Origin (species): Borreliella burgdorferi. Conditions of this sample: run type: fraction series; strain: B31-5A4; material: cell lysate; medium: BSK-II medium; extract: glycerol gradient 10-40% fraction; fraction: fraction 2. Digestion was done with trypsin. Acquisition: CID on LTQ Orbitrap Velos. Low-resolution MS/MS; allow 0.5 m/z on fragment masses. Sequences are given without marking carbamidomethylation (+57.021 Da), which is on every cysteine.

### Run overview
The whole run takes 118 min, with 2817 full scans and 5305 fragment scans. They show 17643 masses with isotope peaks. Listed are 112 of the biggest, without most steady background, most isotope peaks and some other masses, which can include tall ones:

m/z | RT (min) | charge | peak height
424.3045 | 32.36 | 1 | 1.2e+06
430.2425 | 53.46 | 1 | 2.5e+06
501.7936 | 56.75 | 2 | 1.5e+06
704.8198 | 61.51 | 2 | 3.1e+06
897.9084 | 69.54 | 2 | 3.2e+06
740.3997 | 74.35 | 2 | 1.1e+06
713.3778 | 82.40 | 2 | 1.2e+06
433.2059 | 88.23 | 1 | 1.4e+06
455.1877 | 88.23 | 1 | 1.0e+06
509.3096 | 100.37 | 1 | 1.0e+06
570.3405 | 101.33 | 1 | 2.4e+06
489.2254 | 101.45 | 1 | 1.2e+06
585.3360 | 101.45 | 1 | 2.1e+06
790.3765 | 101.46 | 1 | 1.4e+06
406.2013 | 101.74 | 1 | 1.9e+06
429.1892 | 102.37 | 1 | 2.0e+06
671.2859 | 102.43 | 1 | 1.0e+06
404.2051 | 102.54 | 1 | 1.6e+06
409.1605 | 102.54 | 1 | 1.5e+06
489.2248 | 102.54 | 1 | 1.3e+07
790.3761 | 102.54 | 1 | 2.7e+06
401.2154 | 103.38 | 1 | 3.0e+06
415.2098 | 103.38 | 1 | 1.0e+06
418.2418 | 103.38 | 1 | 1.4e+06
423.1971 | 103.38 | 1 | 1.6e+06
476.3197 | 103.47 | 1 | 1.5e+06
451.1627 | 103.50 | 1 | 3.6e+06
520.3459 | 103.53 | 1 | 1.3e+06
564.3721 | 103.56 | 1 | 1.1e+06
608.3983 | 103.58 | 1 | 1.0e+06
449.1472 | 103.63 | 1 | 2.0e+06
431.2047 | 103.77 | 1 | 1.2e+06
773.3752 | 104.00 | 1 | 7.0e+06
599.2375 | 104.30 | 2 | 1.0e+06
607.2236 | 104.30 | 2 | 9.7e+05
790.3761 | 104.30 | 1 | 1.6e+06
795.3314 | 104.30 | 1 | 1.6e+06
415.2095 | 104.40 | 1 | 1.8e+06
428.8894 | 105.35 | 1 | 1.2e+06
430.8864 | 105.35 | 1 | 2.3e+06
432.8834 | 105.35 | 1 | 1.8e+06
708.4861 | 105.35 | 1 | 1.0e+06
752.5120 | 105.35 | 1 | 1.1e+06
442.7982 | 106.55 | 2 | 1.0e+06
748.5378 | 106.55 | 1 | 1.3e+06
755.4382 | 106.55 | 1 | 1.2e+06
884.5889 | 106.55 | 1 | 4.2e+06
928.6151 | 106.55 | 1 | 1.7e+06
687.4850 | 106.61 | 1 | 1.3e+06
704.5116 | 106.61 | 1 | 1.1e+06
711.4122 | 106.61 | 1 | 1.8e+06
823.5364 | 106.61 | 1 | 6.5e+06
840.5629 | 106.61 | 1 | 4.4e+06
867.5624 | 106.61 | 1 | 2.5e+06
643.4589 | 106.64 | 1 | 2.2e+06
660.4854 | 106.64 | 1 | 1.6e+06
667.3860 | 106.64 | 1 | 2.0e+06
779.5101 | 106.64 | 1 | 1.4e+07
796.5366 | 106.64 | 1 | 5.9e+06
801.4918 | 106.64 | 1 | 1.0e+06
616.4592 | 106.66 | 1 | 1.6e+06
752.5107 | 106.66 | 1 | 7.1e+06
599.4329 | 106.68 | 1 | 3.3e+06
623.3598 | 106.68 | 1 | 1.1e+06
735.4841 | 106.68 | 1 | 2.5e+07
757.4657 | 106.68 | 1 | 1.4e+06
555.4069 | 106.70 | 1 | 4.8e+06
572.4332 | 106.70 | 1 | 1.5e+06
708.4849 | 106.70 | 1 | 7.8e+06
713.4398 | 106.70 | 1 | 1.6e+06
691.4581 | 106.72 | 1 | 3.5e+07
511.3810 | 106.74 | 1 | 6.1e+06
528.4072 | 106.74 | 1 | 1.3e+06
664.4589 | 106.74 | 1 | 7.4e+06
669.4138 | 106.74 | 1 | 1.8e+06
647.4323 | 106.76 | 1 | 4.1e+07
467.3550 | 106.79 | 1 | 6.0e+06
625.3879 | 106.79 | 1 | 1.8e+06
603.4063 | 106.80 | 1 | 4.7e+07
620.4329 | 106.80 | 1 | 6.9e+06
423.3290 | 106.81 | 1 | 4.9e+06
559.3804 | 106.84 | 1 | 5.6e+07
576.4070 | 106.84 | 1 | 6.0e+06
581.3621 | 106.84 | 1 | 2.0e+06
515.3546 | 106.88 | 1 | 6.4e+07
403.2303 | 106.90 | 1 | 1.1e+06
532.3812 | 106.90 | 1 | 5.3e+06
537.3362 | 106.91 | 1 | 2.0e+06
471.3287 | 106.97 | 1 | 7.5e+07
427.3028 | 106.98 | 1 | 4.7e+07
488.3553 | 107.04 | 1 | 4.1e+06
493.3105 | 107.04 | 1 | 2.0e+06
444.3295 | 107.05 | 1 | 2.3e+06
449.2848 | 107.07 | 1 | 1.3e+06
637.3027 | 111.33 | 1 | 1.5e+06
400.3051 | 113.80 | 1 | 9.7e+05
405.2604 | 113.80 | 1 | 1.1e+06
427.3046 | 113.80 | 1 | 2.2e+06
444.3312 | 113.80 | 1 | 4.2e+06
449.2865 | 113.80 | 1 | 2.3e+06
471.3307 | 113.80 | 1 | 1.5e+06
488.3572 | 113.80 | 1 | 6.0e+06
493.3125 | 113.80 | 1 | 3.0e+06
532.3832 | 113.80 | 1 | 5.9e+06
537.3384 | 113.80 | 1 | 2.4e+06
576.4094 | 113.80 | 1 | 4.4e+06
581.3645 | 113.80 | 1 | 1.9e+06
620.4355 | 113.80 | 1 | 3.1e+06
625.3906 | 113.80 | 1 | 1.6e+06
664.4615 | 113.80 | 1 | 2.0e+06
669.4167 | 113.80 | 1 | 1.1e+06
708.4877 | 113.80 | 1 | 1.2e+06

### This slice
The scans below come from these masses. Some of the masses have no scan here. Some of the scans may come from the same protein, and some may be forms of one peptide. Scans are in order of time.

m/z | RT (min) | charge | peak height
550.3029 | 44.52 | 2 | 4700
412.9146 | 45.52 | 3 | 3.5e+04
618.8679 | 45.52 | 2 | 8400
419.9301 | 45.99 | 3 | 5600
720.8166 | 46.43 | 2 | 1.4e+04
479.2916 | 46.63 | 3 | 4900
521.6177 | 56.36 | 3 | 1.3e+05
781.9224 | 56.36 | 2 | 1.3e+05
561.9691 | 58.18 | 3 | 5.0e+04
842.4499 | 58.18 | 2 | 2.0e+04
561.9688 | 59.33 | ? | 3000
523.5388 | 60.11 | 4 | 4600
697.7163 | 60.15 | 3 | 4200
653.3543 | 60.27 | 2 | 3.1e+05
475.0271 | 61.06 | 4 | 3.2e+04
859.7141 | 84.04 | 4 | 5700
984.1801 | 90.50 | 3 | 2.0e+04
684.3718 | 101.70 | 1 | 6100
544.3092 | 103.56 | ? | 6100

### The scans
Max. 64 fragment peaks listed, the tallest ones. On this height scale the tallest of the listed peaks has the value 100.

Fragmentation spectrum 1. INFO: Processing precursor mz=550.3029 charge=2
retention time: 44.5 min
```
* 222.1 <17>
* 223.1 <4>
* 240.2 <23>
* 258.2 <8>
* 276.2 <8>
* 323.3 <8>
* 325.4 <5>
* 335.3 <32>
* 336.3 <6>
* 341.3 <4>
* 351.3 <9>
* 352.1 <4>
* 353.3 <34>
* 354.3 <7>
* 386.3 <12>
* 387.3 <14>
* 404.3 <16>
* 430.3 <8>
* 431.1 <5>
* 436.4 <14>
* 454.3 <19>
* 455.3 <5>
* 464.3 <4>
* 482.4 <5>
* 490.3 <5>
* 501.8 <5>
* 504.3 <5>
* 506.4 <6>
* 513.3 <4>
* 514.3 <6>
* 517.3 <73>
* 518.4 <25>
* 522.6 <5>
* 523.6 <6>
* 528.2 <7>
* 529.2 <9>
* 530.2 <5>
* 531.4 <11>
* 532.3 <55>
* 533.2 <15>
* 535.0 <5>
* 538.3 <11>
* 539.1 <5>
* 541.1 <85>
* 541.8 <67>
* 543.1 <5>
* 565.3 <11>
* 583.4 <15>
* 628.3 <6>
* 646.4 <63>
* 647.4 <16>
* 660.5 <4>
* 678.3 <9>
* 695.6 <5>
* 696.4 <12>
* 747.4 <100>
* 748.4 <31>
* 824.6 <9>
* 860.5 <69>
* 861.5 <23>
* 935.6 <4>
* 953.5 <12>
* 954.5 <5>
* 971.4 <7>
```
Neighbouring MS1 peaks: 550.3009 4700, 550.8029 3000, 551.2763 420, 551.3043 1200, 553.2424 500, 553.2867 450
Sequences that fit: {"NLEPEKLEK": "65%", "NLEPELKEK": "20%", "anything else": "15%"}
The peaks leave doubt about the order of one residue pair.
Peak assignments (best match):
```
* 222.1 <17> (?)
* 223.1 <4> (?)
* 240.2 <23> (?)
* 258.2 <8> (y2-H2O)
* 276.2 <8> (y2)
* 323.3 <8> (?)
* 325.4 <5> (?)
* 335.3 <32> (?)
* 336.3 <6> (?)
* 341.3 <4> (?)
* 351.3 <9> (?)
* 352.1 <4> (?)
* 353.3 <34> (?)
* 354.3 <7> (?)
* 386.3 <12> (?)
* 387.3 <14> (?)
* 404.3 <16> (?)
* 430.3 <8> (?)
* 431.1 <5> (?)
* 436.4 <14> (?)
* 454.3 <19> (b4)
* 455.3 <5> (b4 M+1)
* 464.3 <4> (?)
* 482.4 <5> (?)
* 490.3 <5> (?)
* 501.8 <5> (?)
* 504.3 <5> (?)
* 506.4 <6> (?)
* 513.3 <4> (?)
* 514.3 <6> (?)
* 517.3 <73> (y4)
* 518.4 <25> (y4 M+1)
* 522.6 <5> (?)
* 523.6 <6> (?)
* 528.2 <7> (?)
* 529.2 <9> (?)
* 530.2 <5> (?)
* 531.4 <11> (?)
* 532.3 <55> (?)
* 533.2 <15> (?)
* 535.0 <5> (?)
* 538.3 <11> (?)
* 539.1 <5> (?)
* 541.1 <85> (precursor-H2O++)
* 541.8 <67> (?)
* 543.1 <5> (?)
* 565.3 <11> (b5-H2O)
* 583.4 <15> (b5)
* 628.3 <6> (y5-H2O)
* 646.4 <63> (y5)
* 647.4 <16> (y5 M+1)
* 660.5 <4> (?)
* 678.3 <9> (?)
* 695.6 <5> (?)
* 696.4 <12> (?)
* 747.4 <100> (?)
* 748.4 <31> (?)
* 824.6 <9> (b7)
* 860.5 <69> (?)
* 861.5 <23> (?)
* 935.6 <4> (b8-H2O)
* 953.5 <12> (b8)
* 954.5 <5> (b8 M+1)
* 971.4 <7> (?)
```

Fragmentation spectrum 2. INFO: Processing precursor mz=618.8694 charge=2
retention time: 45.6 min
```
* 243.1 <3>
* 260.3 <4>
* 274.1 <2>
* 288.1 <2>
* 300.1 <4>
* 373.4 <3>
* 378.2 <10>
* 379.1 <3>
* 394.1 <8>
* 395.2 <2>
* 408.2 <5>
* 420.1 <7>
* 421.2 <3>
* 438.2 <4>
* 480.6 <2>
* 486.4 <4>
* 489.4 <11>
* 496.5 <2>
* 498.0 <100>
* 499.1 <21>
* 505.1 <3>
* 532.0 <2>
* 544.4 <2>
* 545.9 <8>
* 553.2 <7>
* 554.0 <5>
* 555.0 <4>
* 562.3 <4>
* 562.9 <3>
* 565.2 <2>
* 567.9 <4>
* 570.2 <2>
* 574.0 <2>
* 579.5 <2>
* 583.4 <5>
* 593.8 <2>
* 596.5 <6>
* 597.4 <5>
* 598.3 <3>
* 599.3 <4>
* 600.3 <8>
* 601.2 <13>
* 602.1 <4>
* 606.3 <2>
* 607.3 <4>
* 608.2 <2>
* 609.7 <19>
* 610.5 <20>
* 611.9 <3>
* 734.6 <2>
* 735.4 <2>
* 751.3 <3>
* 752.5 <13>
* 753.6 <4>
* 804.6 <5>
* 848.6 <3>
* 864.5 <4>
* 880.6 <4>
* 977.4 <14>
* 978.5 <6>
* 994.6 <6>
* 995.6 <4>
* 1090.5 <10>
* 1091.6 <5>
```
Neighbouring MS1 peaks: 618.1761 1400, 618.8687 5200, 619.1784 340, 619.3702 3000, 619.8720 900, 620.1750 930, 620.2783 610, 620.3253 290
Sequences that fit: {"IENKEHLILK": "99%"}
Peak assignments:
```
* 243.1 <3> (?)
* 260.3 <4> (y2)
* 274.1 <2> (?)
* 288.1 <2> (?)
* 300.1 <4> (?)
* 373.4 <3> (y3)
* 378.2 <10> (?)
* 379.1 <3> (?)
* 394.1 <8> (?)
* 395.2 <2> (?)
* 408.2 <5> (?)
* 420.1 <7> (?)
* 421.2 <3> (?)
* 438.2 <4> (?)
* 480.6 <2> (?)
* 486.4 <4> (y4)
* 489.4 <11> (?)
* 496.5 <2> (?)
* 498.0 <100> (y8++)
* 499.1 <21> (?)
* 505.1 <3> (?)
* 532.0 <2> (?)
* 544.4 <2> (?)
* 545.9 <8> (b9++)
* 553.2 <7> (?)
* 554.0 <5> (?)
* 555.0 <4> (?)
* 562.3 <4> (?)
* 562.9 <3> (?)
* 565.2 <2> (?)
* 567.9 <4> (?)
* 570.2 <2> (?)
* 574.0 <2> (?)
* 579.5 <2> (?)
* 583.4 <5> (?)
* 593.8 <2> (?)
* 596.5 <6> (?)
* 597.4 <5> (?)
* 598.3 <3> (?)
* 599.3 <4> (?)
* 600.3 <8> (?)
* 601.2 <13> (?)
* 602.1 <4> (?)
* 606.3 <2> (?)
* 607.3 <4> (?)
* 608.2 <2> (?)
* 609.7 <19> (precursor-H2O++)
* 610.5 <20> (?)
* 611.9 <3> (?)
* 734.6 <2> (?)
* 735.4 <2> (y6-NH3)
* 751.3 <3> (b6)
* 752.5 <13> (y6)
* 753.6 <4> (y6 M+1)
* 804.6 <5> (?)
* 848.6 <3> (?)
* 864.5 <4> (b7)
* 880.6 <4> (y7)
* 977.4 <14> (b8)
* 978.5 <6> (b8 M+1)
* 994.6 <6> (y8)
* 995.6 <4> (y8 M+1)
* 1090.5 <10> (b9)
* 1091.6 <5> (b9 M+1)
```

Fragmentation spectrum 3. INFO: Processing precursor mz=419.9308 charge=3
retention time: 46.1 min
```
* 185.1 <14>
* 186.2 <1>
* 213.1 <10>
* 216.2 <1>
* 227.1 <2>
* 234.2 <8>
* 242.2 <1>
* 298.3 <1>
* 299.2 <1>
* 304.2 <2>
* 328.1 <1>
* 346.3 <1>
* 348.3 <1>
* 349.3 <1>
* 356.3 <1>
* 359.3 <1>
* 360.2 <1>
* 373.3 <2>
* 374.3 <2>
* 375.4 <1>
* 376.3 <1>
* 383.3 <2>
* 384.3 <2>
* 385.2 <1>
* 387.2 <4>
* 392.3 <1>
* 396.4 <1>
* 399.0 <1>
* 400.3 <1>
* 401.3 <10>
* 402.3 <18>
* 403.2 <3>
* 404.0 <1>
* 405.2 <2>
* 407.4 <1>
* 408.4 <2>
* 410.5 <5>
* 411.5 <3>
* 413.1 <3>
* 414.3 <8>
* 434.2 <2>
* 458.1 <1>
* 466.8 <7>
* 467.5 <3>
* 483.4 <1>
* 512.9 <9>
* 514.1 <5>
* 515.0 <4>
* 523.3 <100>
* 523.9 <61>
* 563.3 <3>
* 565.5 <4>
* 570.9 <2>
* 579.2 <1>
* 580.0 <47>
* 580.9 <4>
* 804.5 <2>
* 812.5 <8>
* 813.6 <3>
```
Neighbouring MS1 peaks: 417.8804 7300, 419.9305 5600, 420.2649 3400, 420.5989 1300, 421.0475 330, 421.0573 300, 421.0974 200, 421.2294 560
Sequences that fit: {"VLIKIKEAESK": "99%"}
Peak assignments:
```
* 185.1 <14> (a2)
* 186.2 <1> (?)
* 213.1 <10> (b2)
* 216.2 <1> (?)
* 227.1 <2> (?)
* 234.2 <8> (y2)
* 242.2 <1> (?)
* 298.3 <1> (?)
* 299.2 <1> (?)
* 304.2 <2> (?)
* 328.1 <1> (?)
* 346.3 <1> (?)
* 348.3 <1> (?)
* 349.3 <1> (?)
* 356.3 <1> (?)
* 359.3 <1> (?)
* 360.2 <1> (?)
* 373.3 <2> (?)
* 374.3 <2> (?)
* 375.4 <1> (?)
* 376.3 <1> (?)
* 383.3 <2> (?)
* 384.3 <2> (?)
* 385.2 <1> (?)
* 387.2 <4> (?)
* 392.3 <1> (?)
* 396.4 <1> (?)
* 399.0 <1> (?)
* 400.3 <1> (?)
* 401.3 <10> (?)
* 402.3 <18> (?)
* 403.2 <3> (?)
* 404.0 <1> (?)
* 405.2 <2> (?)
* 407.4 <1> (?)
* 408.4 <2> (?)
* 410.5 <5> (?)
* 411.5 <3> (?)
* 413.1 <3> (?)
* 414.3 <8> (precursor-H2O+++)
* 434.2 <2> (y4)
* 458.1 <1> (?)
* 466.8 <7> (y8++)
* 467.5 <3> (?)
* 483.4 <1> (?)
* 512.9 <9> (b9++)
* 514.1 <5> (?)
* 515.0 <4> (?)
* 523.3 <100> (y9++)
* 523.9 <61> (?)
* 563.3 <3> (y5)
* 565.5 <4> (?)
* 570.9 <2> (?)
* 579.2 <1> (?)
* 580.0 <47> (y10++)
* 580.9 <4> (?)
* 804.5 <2> (y7)
* 812.5 <8> (?)
* 813.6 <3> (?)
```

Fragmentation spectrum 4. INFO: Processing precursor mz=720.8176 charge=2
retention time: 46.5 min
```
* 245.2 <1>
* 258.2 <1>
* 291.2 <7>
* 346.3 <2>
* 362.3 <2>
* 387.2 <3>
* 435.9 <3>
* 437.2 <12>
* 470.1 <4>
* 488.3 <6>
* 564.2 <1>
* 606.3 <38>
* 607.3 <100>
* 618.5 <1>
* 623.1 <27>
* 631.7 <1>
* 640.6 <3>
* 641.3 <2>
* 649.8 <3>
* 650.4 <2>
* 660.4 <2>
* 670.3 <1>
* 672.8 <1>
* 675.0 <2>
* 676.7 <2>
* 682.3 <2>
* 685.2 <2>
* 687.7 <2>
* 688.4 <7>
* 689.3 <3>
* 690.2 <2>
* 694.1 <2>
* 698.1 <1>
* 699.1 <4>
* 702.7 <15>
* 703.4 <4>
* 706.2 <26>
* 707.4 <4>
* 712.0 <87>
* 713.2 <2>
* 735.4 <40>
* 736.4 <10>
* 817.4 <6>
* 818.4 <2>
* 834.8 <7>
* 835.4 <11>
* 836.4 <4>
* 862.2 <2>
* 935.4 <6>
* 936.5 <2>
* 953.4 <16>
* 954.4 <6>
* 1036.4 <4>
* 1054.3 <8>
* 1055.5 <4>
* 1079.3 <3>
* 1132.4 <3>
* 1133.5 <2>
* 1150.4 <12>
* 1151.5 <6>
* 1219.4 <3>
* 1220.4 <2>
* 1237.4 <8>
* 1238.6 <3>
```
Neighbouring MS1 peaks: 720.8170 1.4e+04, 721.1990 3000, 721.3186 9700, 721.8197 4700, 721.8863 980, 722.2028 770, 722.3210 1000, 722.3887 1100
Sequences that fit: unknown

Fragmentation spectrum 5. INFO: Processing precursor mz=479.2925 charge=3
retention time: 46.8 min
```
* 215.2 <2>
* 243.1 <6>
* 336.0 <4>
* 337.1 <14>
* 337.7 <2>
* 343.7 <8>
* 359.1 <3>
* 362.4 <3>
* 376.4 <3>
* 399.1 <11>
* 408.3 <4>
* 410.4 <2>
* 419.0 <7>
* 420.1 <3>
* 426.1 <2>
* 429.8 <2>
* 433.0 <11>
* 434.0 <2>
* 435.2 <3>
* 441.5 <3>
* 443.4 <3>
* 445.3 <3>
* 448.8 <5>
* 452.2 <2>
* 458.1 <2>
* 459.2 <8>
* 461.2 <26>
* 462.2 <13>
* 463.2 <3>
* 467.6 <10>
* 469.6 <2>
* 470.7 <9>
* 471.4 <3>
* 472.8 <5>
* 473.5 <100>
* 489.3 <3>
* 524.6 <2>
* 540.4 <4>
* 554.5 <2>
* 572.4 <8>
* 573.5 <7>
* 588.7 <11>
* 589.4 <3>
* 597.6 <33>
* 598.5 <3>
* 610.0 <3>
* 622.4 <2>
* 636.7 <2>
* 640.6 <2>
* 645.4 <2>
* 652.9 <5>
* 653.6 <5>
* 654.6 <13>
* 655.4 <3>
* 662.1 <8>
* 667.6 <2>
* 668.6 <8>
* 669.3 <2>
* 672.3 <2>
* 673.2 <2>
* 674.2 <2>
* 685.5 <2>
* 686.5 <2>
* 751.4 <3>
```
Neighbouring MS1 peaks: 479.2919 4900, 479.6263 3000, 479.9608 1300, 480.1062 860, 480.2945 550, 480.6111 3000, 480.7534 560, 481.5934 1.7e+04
Compared with scan 2, this peptide measures about 199.13 Da heavier. Recurring here: that scan's b6. Moved by the same mass, divided by the ion's charge: scan 2's y3 to 572.4 (y5 here), y4 to 685.5 (y6 here), y8++ to 597.6 (y10++ here).
Sequences that fit: {"IENKEHLILKAK": "99%"}
Peak assignments:
```
* 215.2 <2> (?)
* 243.1 <6> (?)
* 336.0 <4> (?)
* 337.1 <14> (?)
* 337.7 <2> (?)
* 343.7 <8> (?)
* 359.1 <3> (?)
* 362.4 <3> (?)
* 376.4 <3> (?)
* 399.1 <11> (?)
* 408.3 <4> (?)
* 410.4 <2> (?)
* 419.0 <7> (?)
* 420.1 <3> (?)
* 426.1 <2> (?)
* 429.8 <2> (?)
* 433.0 <11> (b7++)
* 434.0 <2> (?)
* 435.2 <3> (?)
* 441.5 <3> (?)
* 443.4 <3> (?)
* 445.3 <3> (?)
* 448.8 <5> (?)
* 452.2 <2> (?)
* 458.1 <2> (?)
* 459.2 <8> (?)
* 461.2 <26> (?)
* 462.2 <13> (?)
* 463.2 <3> (?)
* 467.6 <10> (y8-H2O++ or y8-NH3++)
* 469.6 <2> (?)
* 470.7 <9> (?)
* 471.4 <3> (?)
* 472.8 <5> (?)
* 473.5 <100> (precursor-H2O+++)
* 489.3 <3> (?)
* 524.6 <2> (?)
* 540.4 <4> (?)
* 554.5 <2> (?)
* 572.4 <8> (y5)
* 573.5 <7> (?)
* 588.7 <11> (y10-H2O++ or y10-NH3++)
* 589.4 <3> (?)
* 597.6 <33> (y10++)
* 598.5 <3> (?)
* 610.0 <3> (?)
* 622.4 <2> (?)
* 636.7 <2> (?)
* 640.6 <2> (?)
* 645.4 <2> (?)
* 652.9 <5> (?)
* 653.6 <5> (?)
* 654.6 <13> (?)
* 655.4 <3> (?)
* 662.1 <8> (y11++)
* 667.6 <2> (?)
* 668.6 <8> (?)
* 669.3 <2> (?)
* 672.3 <2> (?)
* 673.2 <2> (?)
* 674.2 <2> (?)
* 685.5 <2> (y6)
* 686.5 <2> (?)
* 751.4 <3> (b6)
```

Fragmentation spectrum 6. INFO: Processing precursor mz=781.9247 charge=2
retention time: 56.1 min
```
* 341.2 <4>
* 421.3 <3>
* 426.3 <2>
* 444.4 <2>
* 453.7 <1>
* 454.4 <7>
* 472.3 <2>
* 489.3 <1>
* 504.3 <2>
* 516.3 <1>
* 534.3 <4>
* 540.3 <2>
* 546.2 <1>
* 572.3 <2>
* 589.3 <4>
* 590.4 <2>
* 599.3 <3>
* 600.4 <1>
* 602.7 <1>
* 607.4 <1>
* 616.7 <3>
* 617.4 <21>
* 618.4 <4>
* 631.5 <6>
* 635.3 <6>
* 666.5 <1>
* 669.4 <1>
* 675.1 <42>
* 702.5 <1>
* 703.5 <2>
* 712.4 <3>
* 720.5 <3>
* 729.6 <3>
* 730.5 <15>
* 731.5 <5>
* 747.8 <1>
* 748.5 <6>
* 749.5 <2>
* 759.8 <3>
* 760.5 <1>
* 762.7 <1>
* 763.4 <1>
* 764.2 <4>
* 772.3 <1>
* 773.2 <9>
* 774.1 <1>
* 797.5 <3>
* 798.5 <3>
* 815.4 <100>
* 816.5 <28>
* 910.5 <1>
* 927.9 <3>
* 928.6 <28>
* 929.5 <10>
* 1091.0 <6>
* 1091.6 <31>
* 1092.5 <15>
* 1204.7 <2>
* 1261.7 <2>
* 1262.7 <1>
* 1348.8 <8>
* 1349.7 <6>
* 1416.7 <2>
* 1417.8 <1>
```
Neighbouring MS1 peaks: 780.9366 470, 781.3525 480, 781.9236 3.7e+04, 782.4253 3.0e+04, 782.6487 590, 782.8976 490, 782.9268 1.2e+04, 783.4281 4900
Sequences that fit: {"TISGLYIPENAKEK": "99%"}
Peak assignments:
```
* 341.2 <4> (b4-H2O)
* 421.3 <3> (?)
* 426.3 <2> (?)
* 444.4 <2> (?)
* 453.7 <1> (?)
* 454.4 <7> (b5-H2O)
* 472.3 <2> (?)
* 489.3 <1> (?)
* 504.3 <2> (?)
* 516.3 <1> (?)
* 534.3 <4> (?)
* 540.3 <2> (?)
* 546.2 <1> (?)
* 572.3 <2> (?)
* 589.3 <4> (y5)
* 590.4 <2> (y5 M+1)
* 599.3 <3> (?)
* 600.4 <1> (?)
* 602.7 <1> (?)
* 607.4 <1> (?)
* 616.7 <3> (?)
* 617.4 <21> (b6-H2O)
* 618.4 <4> (b6-H2O M+1)
* 631.5 <6> (y11++)
* 635.3 <6> (b6)
* 666.5 <1> (?)
* 669.4 <1> (?)
* 675.1 <42> (y12++)
* 702.5 <1> (?)
* 703.5 <2> (?)
* 712.4 <3> (?)
* 720.5 <3> (?)
* 729.6 <3> (?)
* 730.5 <15> (b7-H2O)
* 731.5 <5> (?)
* 747.8 <1> (?)
* 748.5 <6> (b7)
* 749.5 <2> (b7 M+1)
* 759.8 <3> (?)
* 760.5 <1> (?)
* 762.7 <1> (?)
* 763.4 <1> (?)
* 764.2 <4> (?)
* 772.3 <1> (?)
* 773.2 <9> (precursor-H2O++)
* 774.1 <1> (?)
* 797.5 <3> (y7-H2O)
* 798.5 <3> (?)
* 815.4 <100> (y7)
* 816.5 <28> (y7 M+1)
* 910.5 <1> (?)
* 927.9 <3> (?)
* 928.6 <28> (y8)
* 929.5 <10> (y8 M+1)
* 1091.0 <6> (?)
* 1091.6 <31> (y9)
* 1092.5 <15> (y9 M+1)
* 1204.7 <2> (y10)
* 1261.7 <2> (y11)
* 1262.7 <1> (y11 M+1)
* 1348.8 <8> (y12)
* 1349.7 <6> (y12 M+1)
* 1416.7 <2> (?)
* 1417.8 <1> (?)
```

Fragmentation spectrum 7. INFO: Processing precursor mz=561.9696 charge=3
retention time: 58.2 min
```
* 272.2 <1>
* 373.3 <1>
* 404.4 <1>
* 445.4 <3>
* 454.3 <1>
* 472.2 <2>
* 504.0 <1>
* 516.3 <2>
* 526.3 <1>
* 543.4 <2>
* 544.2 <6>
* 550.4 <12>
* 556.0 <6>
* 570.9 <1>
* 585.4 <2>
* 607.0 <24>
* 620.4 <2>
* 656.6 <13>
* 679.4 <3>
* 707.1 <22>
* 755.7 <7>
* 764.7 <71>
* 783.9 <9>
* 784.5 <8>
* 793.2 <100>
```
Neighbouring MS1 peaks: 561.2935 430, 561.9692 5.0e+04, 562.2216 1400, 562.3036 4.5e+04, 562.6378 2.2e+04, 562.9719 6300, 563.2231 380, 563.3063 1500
Sequences that fit: {"VGDTVLYEKYAGAAVK": "99%"}
Peak assignments:
```
* 272.2 <1> (b3)
* 373.3 <1> (b4)
* 404.4 <1> (?)
* 445.4 <3> (y5)
* 454.3 <1> (?)
* 472.2 <2> (b5)
* 504.0 <1> (?)
* 516.3 <2> (y6)
* 526.3 <1> (?)
* 543.4 <2> (?)
* 544.2 <6> (?)
* 550.4 <12> (y10++)
* 556.0 <6> (precursor-H2O+++)
* 570.9 <1> (?)
* 585.4 <2> (b6)
* 607.0 <24> (y11++)
* 620.4 <2> (?)
* 656.6 <13> (y12++)
* 679.4 <3> (y7)
* 707.1 <22> (y13++)
* 755.7 <7> (y14-H2O++)
* 764.7 <71> (y14++)
* 783.9 <9> (y15-H2O++)
* 784.5 <8> (?)
* 793.2 <100> (y15++)
```

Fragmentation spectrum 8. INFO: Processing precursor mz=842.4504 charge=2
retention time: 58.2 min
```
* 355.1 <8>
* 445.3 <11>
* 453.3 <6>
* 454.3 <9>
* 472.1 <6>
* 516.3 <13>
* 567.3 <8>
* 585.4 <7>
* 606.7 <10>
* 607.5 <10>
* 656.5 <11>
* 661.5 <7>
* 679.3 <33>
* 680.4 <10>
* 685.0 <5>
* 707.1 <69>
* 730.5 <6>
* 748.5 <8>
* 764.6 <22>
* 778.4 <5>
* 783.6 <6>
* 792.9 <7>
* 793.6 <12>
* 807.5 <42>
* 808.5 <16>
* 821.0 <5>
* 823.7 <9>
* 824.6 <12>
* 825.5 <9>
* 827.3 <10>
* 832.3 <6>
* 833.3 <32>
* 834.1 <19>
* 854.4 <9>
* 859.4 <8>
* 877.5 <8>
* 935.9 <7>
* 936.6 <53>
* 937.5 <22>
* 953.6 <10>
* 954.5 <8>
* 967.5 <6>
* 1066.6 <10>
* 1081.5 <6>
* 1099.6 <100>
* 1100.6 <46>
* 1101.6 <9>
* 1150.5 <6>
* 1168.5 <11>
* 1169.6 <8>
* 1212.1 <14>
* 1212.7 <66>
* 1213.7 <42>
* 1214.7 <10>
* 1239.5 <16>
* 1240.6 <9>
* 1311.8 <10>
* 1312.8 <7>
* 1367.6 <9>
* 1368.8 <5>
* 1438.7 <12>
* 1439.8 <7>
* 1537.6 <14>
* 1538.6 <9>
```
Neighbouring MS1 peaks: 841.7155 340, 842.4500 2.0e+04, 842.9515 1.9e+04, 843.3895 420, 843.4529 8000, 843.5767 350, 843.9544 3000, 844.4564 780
The same neutral mass as scan 7, at another charge and at about the same time. The peaks in common include scan 7's b6, y5, y6, y7, y12++, y13++, y14++ and y15++.
Sequences that fit: {"VGDTVLYEKYAGAAVK": "99%"}
Peak assignments:
```
* 355.1 <8> (b4-H2O)
* 445.3 <11> (y5)
* 453.3 <6> (?)
* 454.3 <9> (b5-H2O)
* 472.1 <6> (b5)
* 516.3 <13> (y6)
* 567.3 <8> (b6-H2O)
* 585.4 <7> (b6)
* 606.7 <10> (?)
* 607.5 <10> (?)
* 656.5 <11> (y12++)
* 661.5 <7> (y7-H2O)
* 679.3 <33> (y7)
* 680.4 <10> (y7 M+1)
* 685.0 <5> (?)
* 707.1 <69> (y13++)
* 730.5 <6> (b7-H2O)
* 748.5 <8> (b7)
* 764.6 <22> (y14++)
* 778.4 <5> (?)
* 783.6 <6> (?)
* 792.9 <7> (y15++)
* 793.6 <12> (?)
* 807.5 <42> (y8)
* 808.5 <16> (y8 M+1)
* 821.0 <5> (?)
* 823.7 <9> (?)
* 824.6 <12> (?)
* 825.5 <9> (?)
* 827.3 <10> (?)
* 832.3 <6> (?)
* 833.3 <32> (precursor-H2O++)
* 834.1 <19> (?)
* 854.4 <9> (?)
* 859.4 <8> (b8-H2O)
* 877.5 <8> (b8)
* 935.9 <7> (?)
* 936.6 <53> (y9)
* 937.5 <22> (y9 M+1)
* 953.6 <10> (?)
* 954.5 <8> (?)
* 967.5 <6> (?)
* 1066.6 <10> (?)
* 1081.5 <6> (y10-H2O)
* 1099.6 <100> (y10)
* 1100.6 <46> (y10 M+1)
* 1101.6 <9> (?)
* 1150.5 <6> (b10-H2O)
* 1168.5 <11> (b10)
* 1169.6 <8> (b10 M+1)
* 1212.1 <14> (?)
* 1212.7 <66> (y11)
* 1213.7 <42> (y11 M+1)
* 1214.7 <10> (?)
* 1239.5 <16> (b11)
* 1240.6 <9> (b11 M+1)
* 1311.8 <10> (y12)
* 1312.8 <7> (y12 M+1)
* 1367.6 <9> (b13)
* 1368.8 <5> (?)
* 1438.7 <12> (b14)
* 1439.8 <7> (b14 M+1)
* 1537.6 <14> (b15)
* 1538.6 <9> (b15 M+1)
```

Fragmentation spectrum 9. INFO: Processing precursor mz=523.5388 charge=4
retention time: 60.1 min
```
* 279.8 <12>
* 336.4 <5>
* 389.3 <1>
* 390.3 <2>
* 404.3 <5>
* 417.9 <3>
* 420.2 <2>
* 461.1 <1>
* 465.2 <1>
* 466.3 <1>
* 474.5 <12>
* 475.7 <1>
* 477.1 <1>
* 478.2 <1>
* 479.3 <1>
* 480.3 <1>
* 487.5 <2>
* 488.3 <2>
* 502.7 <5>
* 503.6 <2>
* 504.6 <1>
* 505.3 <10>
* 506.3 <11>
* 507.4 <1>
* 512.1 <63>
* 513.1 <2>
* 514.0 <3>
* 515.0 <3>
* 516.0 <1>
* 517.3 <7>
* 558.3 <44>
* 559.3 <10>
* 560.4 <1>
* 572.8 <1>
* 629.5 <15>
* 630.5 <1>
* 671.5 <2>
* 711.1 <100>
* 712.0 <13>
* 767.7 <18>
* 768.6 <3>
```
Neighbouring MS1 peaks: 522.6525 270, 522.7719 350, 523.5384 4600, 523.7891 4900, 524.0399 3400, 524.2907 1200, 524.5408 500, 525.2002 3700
Sequences that fit: {"IKEAESKTISGLYIPENAK": "90%"}
Peak assignments:
```
* 279.8 <12> (y5++)
* 336.4 <5> (y6++)
* 389.3 <1> (?)
* 390.3 <2> (?)
* 404.3 <5> (?)
* 417.9 <3> (y7++)
* 420.2 <2> (?)
* 461.1 <1> (?)
* 465.2 <1> (?)
* 466.3 <1> (?)
* 474.5 <12> (y8++ or b13+++)
* 475.7 <1> (?)
* 477.1 <1> (?)
* 478.2 <1> (?)
* 479.3 <1> (?)
* 480.3 <1> (?)
* 487.5 <2> (?)
* 488.3 <2> (?)
* 502.7 <5> (y9++)
* 503.6 <2> (?)
* 504.6 <1> (?)
* 505.3 <10> (?)
* 506.3 <11> (?)
* 507.4 <1> (?)
* 512.1 <63> (b14+++)
* 513.1 <2> (?)
* 514.0 <3> (?)
* 515.0 <3> (?)
* 516.0 <1> (?)
* 517.3 <7> (?)
* 558.3 <44> (y5)
* 559.3 <10> (y5 M+1)
* 560.4 <1> (?)
* 572.8 <1> (?)
* 629.5 <15> (b12++)
* 630.5 <1> (?)
* 671.5 <2> (y6)
* 711.1 <100> (b13++)
* 712.0 <13> (?)
* 767.7 <18> (b14++)
* 768.6 <3> (?)
```

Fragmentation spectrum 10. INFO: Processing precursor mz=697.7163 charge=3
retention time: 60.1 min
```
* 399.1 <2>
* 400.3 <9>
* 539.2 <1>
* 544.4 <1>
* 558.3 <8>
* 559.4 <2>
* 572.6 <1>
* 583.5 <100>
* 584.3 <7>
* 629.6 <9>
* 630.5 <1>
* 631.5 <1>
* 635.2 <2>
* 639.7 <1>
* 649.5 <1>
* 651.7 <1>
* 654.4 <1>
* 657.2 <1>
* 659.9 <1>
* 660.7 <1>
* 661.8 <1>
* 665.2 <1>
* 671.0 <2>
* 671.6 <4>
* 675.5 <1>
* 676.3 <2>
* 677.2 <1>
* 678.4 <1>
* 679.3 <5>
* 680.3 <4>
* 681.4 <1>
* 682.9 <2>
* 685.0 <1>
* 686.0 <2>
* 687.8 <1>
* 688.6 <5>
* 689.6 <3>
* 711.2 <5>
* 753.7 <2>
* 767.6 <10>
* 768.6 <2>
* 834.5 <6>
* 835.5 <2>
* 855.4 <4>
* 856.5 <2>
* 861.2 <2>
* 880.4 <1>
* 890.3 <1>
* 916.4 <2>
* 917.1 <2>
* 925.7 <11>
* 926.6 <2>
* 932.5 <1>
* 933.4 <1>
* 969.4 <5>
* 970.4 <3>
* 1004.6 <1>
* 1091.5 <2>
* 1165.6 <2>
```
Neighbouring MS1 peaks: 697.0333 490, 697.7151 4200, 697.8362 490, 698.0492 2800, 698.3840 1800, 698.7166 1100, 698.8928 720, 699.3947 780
The same neutral mass as scan 9, in a different charge state and at about the same time. Recurring here: that scan's b12++, b13++, b14++, y5 and y6.
Sequences that fit: {"IKEAESKTISGLYIPENAK": "98%"}
Peak assignments:
```
* 399.1 <2> (?)
* 400.3 <9> (?)
* 539.2 <1> (?)
* 544.4 <1> (?)
* 558.3 <8> (y5)
* 559.4 <2> (y5 M+1)
* 572.6 <1> (?)
* 583.5 <100> (?)
* 584.3 <7> (?)
* 629.6 <9> (b12++)
* 630.5 <1> (?)
* 631.5 <1> (?)
* 635.2 <2> (?)
* 639.7 <1> (?)
* 649.5 <1> (?)
* 651.7 <1> (?)
* 654.4 <1> (?)
* 657.2 <1> (?)
* 659.9 <1> (?)
* 660.7 <1> (?)
* 661.8 <1> (?)
* 665.2 <1> (?)
* 671.0 <2> (?)
* 671.6 <4> (y6)
* 675.5 <1> (?)
* 676.3 <2> (?)
* 677.2 <1> (?)
* 678.4 <1> (?)
* 679.3 <5> (?)
* 680.3 <4> (?)
* 681.4 <1> (?)
* 682.9 <2> (?)
* 685.0 <1> (?)
* 686.0 <2> (?)
* 687.8 <1> (?)
* 688.6 <5> (?)
* 689.6 <3> (?)
* 711.2 <5> (b13++)
* 753.7 <2> (?)
* 767.6 <10> (b14++)
* 768.6 <2> (?)
* 834.5 <6> (y7)
* 835.5 <2> (y7 M+1)
* 855.4 <4> (?)
* 856.5 <2> (?)
* 861.2 <2> (y16++)
* 880.4 <1> (?)
* 890.3 <1> (?)
* 916.4 <2> (?)
* 917.1 <2> (?)
* 925.7 <11> (y17++)
* 926.6 <2> (?)
* 932.5 <1> (?)
* 933.4 <1> (?)
* 969.4 <5> (?)
* 970.4 <3> (?)
* 1004.6 <1> (?)
* 1091.5 <2> (?)
* 1165.6 <2> (?)
```

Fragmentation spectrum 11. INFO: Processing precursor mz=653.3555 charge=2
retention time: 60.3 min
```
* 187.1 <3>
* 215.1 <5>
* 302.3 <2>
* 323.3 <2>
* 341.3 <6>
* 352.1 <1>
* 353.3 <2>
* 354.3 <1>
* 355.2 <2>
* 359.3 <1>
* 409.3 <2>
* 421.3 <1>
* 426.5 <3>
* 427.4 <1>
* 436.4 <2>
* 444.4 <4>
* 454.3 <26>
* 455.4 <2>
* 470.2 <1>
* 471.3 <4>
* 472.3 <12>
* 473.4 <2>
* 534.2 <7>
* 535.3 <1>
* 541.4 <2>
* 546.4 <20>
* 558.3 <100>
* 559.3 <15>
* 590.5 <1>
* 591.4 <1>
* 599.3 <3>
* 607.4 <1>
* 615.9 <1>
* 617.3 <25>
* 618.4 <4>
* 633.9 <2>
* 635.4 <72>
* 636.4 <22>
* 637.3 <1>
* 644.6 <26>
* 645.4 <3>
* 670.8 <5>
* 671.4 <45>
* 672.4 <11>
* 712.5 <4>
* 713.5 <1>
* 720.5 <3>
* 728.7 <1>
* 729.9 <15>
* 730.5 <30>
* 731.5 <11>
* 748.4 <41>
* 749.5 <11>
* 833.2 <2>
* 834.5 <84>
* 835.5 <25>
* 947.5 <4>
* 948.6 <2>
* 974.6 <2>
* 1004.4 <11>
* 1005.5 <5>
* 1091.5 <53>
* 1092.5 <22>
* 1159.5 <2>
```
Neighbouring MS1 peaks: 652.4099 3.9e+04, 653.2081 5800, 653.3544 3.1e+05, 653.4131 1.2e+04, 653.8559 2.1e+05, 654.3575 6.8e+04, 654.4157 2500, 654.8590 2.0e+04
Relative to scan 6, this peptide measures about 257.14 Da lighter. Shared peaks include scan 6's b6 and b7. Moved by the same mass: that scan's y7 to 558.3 (y5 here), y8 to 671.4 (y6 here), y9 to 834.5 (y7 here), y10 to 947.5 (y8 here), y11 to 1004.4 (y9 here).
Sequences that fit: {"TISGLYIPENAK": "99%"}
Peak assignments:
```
* 187.1 <3> (a2)
* 215.1 <5> (b2)
* 302.3 <2> (?)
* 323.3 <2> (?)
* 341.3 <6> (b4-H2O)
* 352.1 <1> (?)
* 353.3 <2> (?)
* 354.3 <1> (?)
* 355.2 <2> (?)
* 359.3 <1> (?)
* 409.3 <2> (?)
* 421.3 <1> (?)
* 426.5 <3> (?)
* 427.4 <1> (?)
* 436.4 <2> (?)
* 444.4 <4> (?)
* 454.3 <26> (b5-H2O)
* 455.4 <2> (b5-H2O M+1)
* 470.2 <1> (?)
* 471.3 <4> (?)
* 472.3 <12> (b5)
* 473.4 <2> (b5 M+1)
* 534.2 <7> (?)
* 535.3 <1> (?)
* 541.4 <2> (y5-NH3)
* 546.4 <20> (y10++)
* 558.3 <100> (y5)
* 559.3 <15> (y5 M+1)
* 590.5 <1> (?)
* 591.4 <1> (?)
* 599.3 <3> (?)
* 607.4 <1> (?)
* 615.9 <1> (?)
* 617.3 <25> (b6-H2O)
* 618.4 <4> (b6-H2O M+1)
* 633.9 <2> (?)
* 635.4 <72> (b6)
* 636.4 <22> (b6 M+1)
* 637.3 <1> (?)
* 644.6 <26> (precursor-H2O++)
* 645.4 <3> (?)
* 670.8 <5> (?)
* 671.4 <45> (y6)
* 672.4 <11> (y6 M+1)
* 712.5 <4> (?)
* 713.5 <1> (?)
* 720.5 <3> (a7)
* 728.7 <1> (?)
* 729.9 <15> (?)
* 730.5 <30> (b7-H2O)
* 731.5 <11> (b7-H2O M+1)
* 748.4 <41> (b7)
* 749.5 <11> (b7 M+1)
* 833.2 <2> (?)
* 834.5 <84> (y7)
* 835.5 <25> (y7 M+1)
* 947.5 <4> (y8)
* 948.6 <2> (y8 M+1)
* 974.6 <2> (?)
* 1004.4 <11> (y9)
* 1005.5 <5> (y9 M+1)
* 1091.5 <53> (y10)
* 1092.5 <22> (y10 M+1)
* 1159.5 <2> (b11)
```

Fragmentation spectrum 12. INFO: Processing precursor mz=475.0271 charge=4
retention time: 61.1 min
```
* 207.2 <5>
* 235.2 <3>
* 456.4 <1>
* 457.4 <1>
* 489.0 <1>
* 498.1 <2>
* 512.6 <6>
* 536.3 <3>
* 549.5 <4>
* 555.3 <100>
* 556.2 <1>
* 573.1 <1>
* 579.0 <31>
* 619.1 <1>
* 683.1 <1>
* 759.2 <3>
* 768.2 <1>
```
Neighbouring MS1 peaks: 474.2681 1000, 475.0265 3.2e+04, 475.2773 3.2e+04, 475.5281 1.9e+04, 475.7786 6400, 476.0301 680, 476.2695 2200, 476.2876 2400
Sequences that fit: {"YAGAAVKIENKEHLILK": "99%"}
Peak assignments:
```
* 207.2 <5> (a2)
* 235.2 <3> (b2)
* 456.4 <1> (?)
* 457.4 <1> (?)
* 489.0 <1> (?)
* 498.1 <2> (y8++)
* 512.6 <6> (y13+++)
* 536.3 <3> (y14+++)
* 549.5 <4> (?)
* 555.3 <100> (y15+++)
* 556.2 <1> (?)
* 573.1 <1> (?)
* 579.0 <31> (y16+++)
* 619.1 <1> (?)
* 683.1 <1> (?)
* 759.2 <3> (y13-H2O++)
* 768.2 <1> (?)
```

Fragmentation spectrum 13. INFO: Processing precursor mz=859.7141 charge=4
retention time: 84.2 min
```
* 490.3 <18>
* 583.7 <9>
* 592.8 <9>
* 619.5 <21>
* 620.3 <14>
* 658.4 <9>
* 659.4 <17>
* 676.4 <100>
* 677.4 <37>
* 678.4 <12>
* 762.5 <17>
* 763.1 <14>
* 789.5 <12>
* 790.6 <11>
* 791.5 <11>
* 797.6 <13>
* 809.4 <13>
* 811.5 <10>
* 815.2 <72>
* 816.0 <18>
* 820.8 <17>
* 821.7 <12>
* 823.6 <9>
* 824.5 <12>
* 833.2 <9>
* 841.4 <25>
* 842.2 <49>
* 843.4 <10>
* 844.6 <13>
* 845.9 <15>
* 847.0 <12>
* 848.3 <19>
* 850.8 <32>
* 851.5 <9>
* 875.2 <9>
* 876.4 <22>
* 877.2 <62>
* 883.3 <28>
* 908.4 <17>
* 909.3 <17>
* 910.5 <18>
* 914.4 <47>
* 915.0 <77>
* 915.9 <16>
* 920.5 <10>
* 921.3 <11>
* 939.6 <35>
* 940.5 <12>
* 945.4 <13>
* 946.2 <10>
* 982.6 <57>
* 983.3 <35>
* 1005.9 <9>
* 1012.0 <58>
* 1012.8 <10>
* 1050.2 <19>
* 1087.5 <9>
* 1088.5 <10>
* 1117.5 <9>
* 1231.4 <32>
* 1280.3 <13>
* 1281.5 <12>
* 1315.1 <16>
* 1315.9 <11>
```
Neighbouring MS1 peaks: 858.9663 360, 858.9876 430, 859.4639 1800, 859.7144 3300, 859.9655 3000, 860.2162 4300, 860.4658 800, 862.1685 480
Sequences that fit: {"LKDKGLDVTTLPLEPVVAPSVESAVSLGESNNR via the M+1 peak": "80%", "LKDKGLDVTTLPLEPVVAPSVESAVSLGESNN(deam)R": "5%", "anything else": "15%"}
The extra dalton could be deamidation or an isotope peak.
Peak assignments (best match):
```
* 490.3 <18> (y4)
* 583.7 <9> (?)
* 592.8 <9> (?)
* 619.5 <21> (y5)
* 620.3 <14> (?)
* 658.4 <9> (y6-H2O)
* 659.4 <17> (?)
* 676.4 <100> (y6)
* 677.4 <37> (y6 M+1)
* 678.4 <12> (?)
* 762.5 <17> (?)
* 763.1 <14> (?)
* 789.5 <12> (y7)
* 790.6 <11> (?)
* 791.5 <11> (?)
* 797.6 <13> (?)
* 809.4 <13> (y16++)
* 811.5 <10> (?)
* 815.2 <72> (?)
* 816.0 <18> (?)
* 820.8 <17> (?)
* 821.7 <12> (?)
* 823.6 <9> (?)
* 824.5 <12> (?)
* 833.2 <9> (?)
* 841.4 <25> (?)
* 842.2 <49> (?)
* 843.4 <10> (?)
* 844.6 <13> (?)
* 845.9 <15> (?)
* 847.0 <12> (?)
* 848.3 <19> (?)
* 850.8 <32> (?)
* 851.5 <9> (b8-H2O or b16-H2O++)
* 875.2 <9> (?)
* 876.4 <22> (y8)
* 877.2 <62> (?)
* 883.3 <28> (?)
* 908.4 <17> (y18++)
* 909.3 <17> (?)
* 910.5 <18> (b17++)
* 914.4 <47> (?)
* 915.0 <77> (?)
* 915.9 <16> (?)
* 920.5 <10> (?)
* 921.3 <11> (?)
* 939.6 <35> (b28+++)
* 940.5 <12> (?)
* 945.4 <13> (?)
* 946.2 <10> (?)
* 982.6 <57> (b29+++)
* 983.3 <35> (?)
* 1005.9 <9> (?)
* 1012.0 <58> (b30+++ or y20-H2O++)
* 1012.8 <10> (?)
* 1050.2 <19> (?)
* 1087.5 <9> (b21++)
* 1088.5 <10> (?)
* 1117.5 <9> (?)
* 1231.4 <32> (?)
* 1280.3 <13> (b25++)
* 1281.5 <12> (?)
* 1315.1 <16> (?)
* 1315.9 <11> (?)
```

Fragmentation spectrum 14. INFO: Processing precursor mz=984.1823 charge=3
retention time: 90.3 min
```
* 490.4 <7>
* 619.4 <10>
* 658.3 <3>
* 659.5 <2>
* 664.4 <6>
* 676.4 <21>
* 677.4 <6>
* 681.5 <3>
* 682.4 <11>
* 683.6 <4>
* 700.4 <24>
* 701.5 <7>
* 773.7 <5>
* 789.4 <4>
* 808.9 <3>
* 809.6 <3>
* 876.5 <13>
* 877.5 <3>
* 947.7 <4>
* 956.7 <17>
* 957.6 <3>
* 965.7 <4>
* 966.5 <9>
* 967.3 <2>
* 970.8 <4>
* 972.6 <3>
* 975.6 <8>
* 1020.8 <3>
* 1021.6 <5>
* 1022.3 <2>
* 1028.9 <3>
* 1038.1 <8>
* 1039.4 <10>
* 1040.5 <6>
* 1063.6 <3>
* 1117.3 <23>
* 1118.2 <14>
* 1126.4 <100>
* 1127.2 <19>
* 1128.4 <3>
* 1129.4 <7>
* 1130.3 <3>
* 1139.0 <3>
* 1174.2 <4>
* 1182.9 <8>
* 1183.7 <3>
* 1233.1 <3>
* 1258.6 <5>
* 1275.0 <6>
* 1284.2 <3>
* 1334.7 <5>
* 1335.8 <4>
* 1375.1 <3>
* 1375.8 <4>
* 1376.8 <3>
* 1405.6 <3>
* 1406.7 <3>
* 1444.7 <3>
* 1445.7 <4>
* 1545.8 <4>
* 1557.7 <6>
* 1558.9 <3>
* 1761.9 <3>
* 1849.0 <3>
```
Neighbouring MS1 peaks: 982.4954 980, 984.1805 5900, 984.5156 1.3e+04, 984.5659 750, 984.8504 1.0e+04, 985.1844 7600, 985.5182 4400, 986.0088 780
Sequences that fit: {"GLDVTTLPLEPVVAPSVESAVSLGESNNR": "99%"}
Peak assignments:
```
* 490.4 <7> (y4)
* 619.4 <10> (y5)
* 658.3 <3> (y6-H2O)
* 659.5 <2> (?)
* 664.4 <6> (?)
* 676.4 <21> (y6)
* 677.4 <6> (y6 M+1)
* 681.5 <3> (y13++)
* 682.4 <11> (b7-H2O)
* 683.6 <4> (b7-H2O M+1)
* 700.4 <24> (b7)
* 701.5 <7> (b7 M+1)
* 773.7 <5> (y15++)
* 789.4 <4> (y7)
* 808.9 <3> (y16++)
* 809.6 <3> (?)
* 876.5 <13> (y8)
* 877.5 <3> (y8 M+1)
* 947.7 <4> (?)
* 956.7 <17> (y19++)
* 957.6 <3> (?)
* 965.7 <4> (?)
* 966.5 <9> (?)
* 967.3 <2> (?)
* 970.8 <4> (?)
* 972.6 <3> (?)
* 975.6 <8> (y9)
* 1020.8 <3> (?)
* 1021.6 <5> (?)
* 1022.3 <2> (?)
* 1028.9 <3> (?)
* 1038.1 <8> (b21++)
* 1039.4 <10> (b10)
* 1040.5 <6> (b10 M+1)
* 1063.6 <3> (?)
* 1117.3 <23> (y22-H2O++)
* 1118.2 <14> (?)
* 1126.4 <100> (y22++)
* 1127.2 <19> (?)
* 1128.4 <3> (?)
* 1129.4 <7> (b23-H2O++)
* 1130.3 <3> (?)
* 1139.0 <3> (?)
* 1174.2 <4> (?)
* 1182.9 <8> (y23++)
* 1183.7 <3> (?)
* 1233.1 <3> (?)
* 1258.6 <5> (?)
* 1275.0 <6> (?)
* 1284.2 <3> (?)
* 1334.7 <5> (b13)
* 1335.8 <4> (b13 M+1)
* 1375.1 <3> (?)
* 1375.8 <4> (?)
* 1376.8 <3> (?)
* 1405.6 <3> (?)
* 1406.7 <3> (?)
* 1444.7 <3> (?)
* 1445.7 <4> (?)
* 1545.8 <4> (y15)
* 1557.7 <6> (?)
* 1558.9 <3> (?)
* 1761.9 <3> (?)
* 1849.0 <3> (?)
```

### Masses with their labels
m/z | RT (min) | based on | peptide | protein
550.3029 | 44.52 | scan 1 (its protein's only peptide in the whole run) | NLEPEKLEK (uncertain) | htpG, if the peptide is right (rests on one peptide)
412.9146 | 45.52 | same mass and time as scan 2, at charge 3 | IENKEHLILK | groES
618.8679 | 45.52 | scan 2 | IENKEHLILK | groES
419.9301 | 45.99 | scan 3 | VLIKIKEAESK | groES
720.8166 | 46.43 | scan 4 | unassigned | -
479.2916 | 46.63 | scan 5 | IENKEHLILKAK | groES
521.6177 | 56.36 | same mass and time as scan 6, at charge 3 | TISGLYIPENAKEK | groES
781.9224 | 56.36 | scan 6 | TISGLYIPENAKEK | groES
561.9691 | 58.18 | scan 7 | VGDTVLYEKYAGAAVK | groES
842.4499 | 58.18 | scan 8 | VGDTVLYEKYAGAAVK | groES
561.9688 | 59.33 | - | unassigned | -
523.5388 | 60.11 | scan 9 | IKEAESKTISGLYIPENAK | groES
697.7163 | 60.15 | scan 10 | IKEAESKTISGLYIPENAK | groES
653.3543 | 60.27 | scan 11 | TISGLYIPENAK | groES
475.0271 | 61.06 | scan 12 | YAGAAVKIENKEHLILK | groES
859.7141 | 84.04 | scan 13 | LKDKGLDVTTLPLEPVVAPSVESAVSLGESNNR via the M+1 peak (uncertain) | Lipoprotein, putative (O50692)
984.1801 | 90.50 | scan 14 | GLDVTTLPLEPVVAPSVESAVSLGESNNR | Lipoprotein, putative (O50692)
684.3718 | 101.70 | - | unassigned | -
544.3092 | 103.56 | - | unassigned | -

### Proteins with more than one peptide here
- Scans 2, 3, 5, 6, 7, 8, 9, 10, 11 and 12: 8 peptides of Co-chaperonin GroES (groES, O51683). These scans cover residues 11-35 and 55-82 of its 90 residues.
- Scans 13 and 14: 2 peptides of Lipoprotein, putative (BB_H37, O50692). These scans cover residues 78-110 of its 312 residues.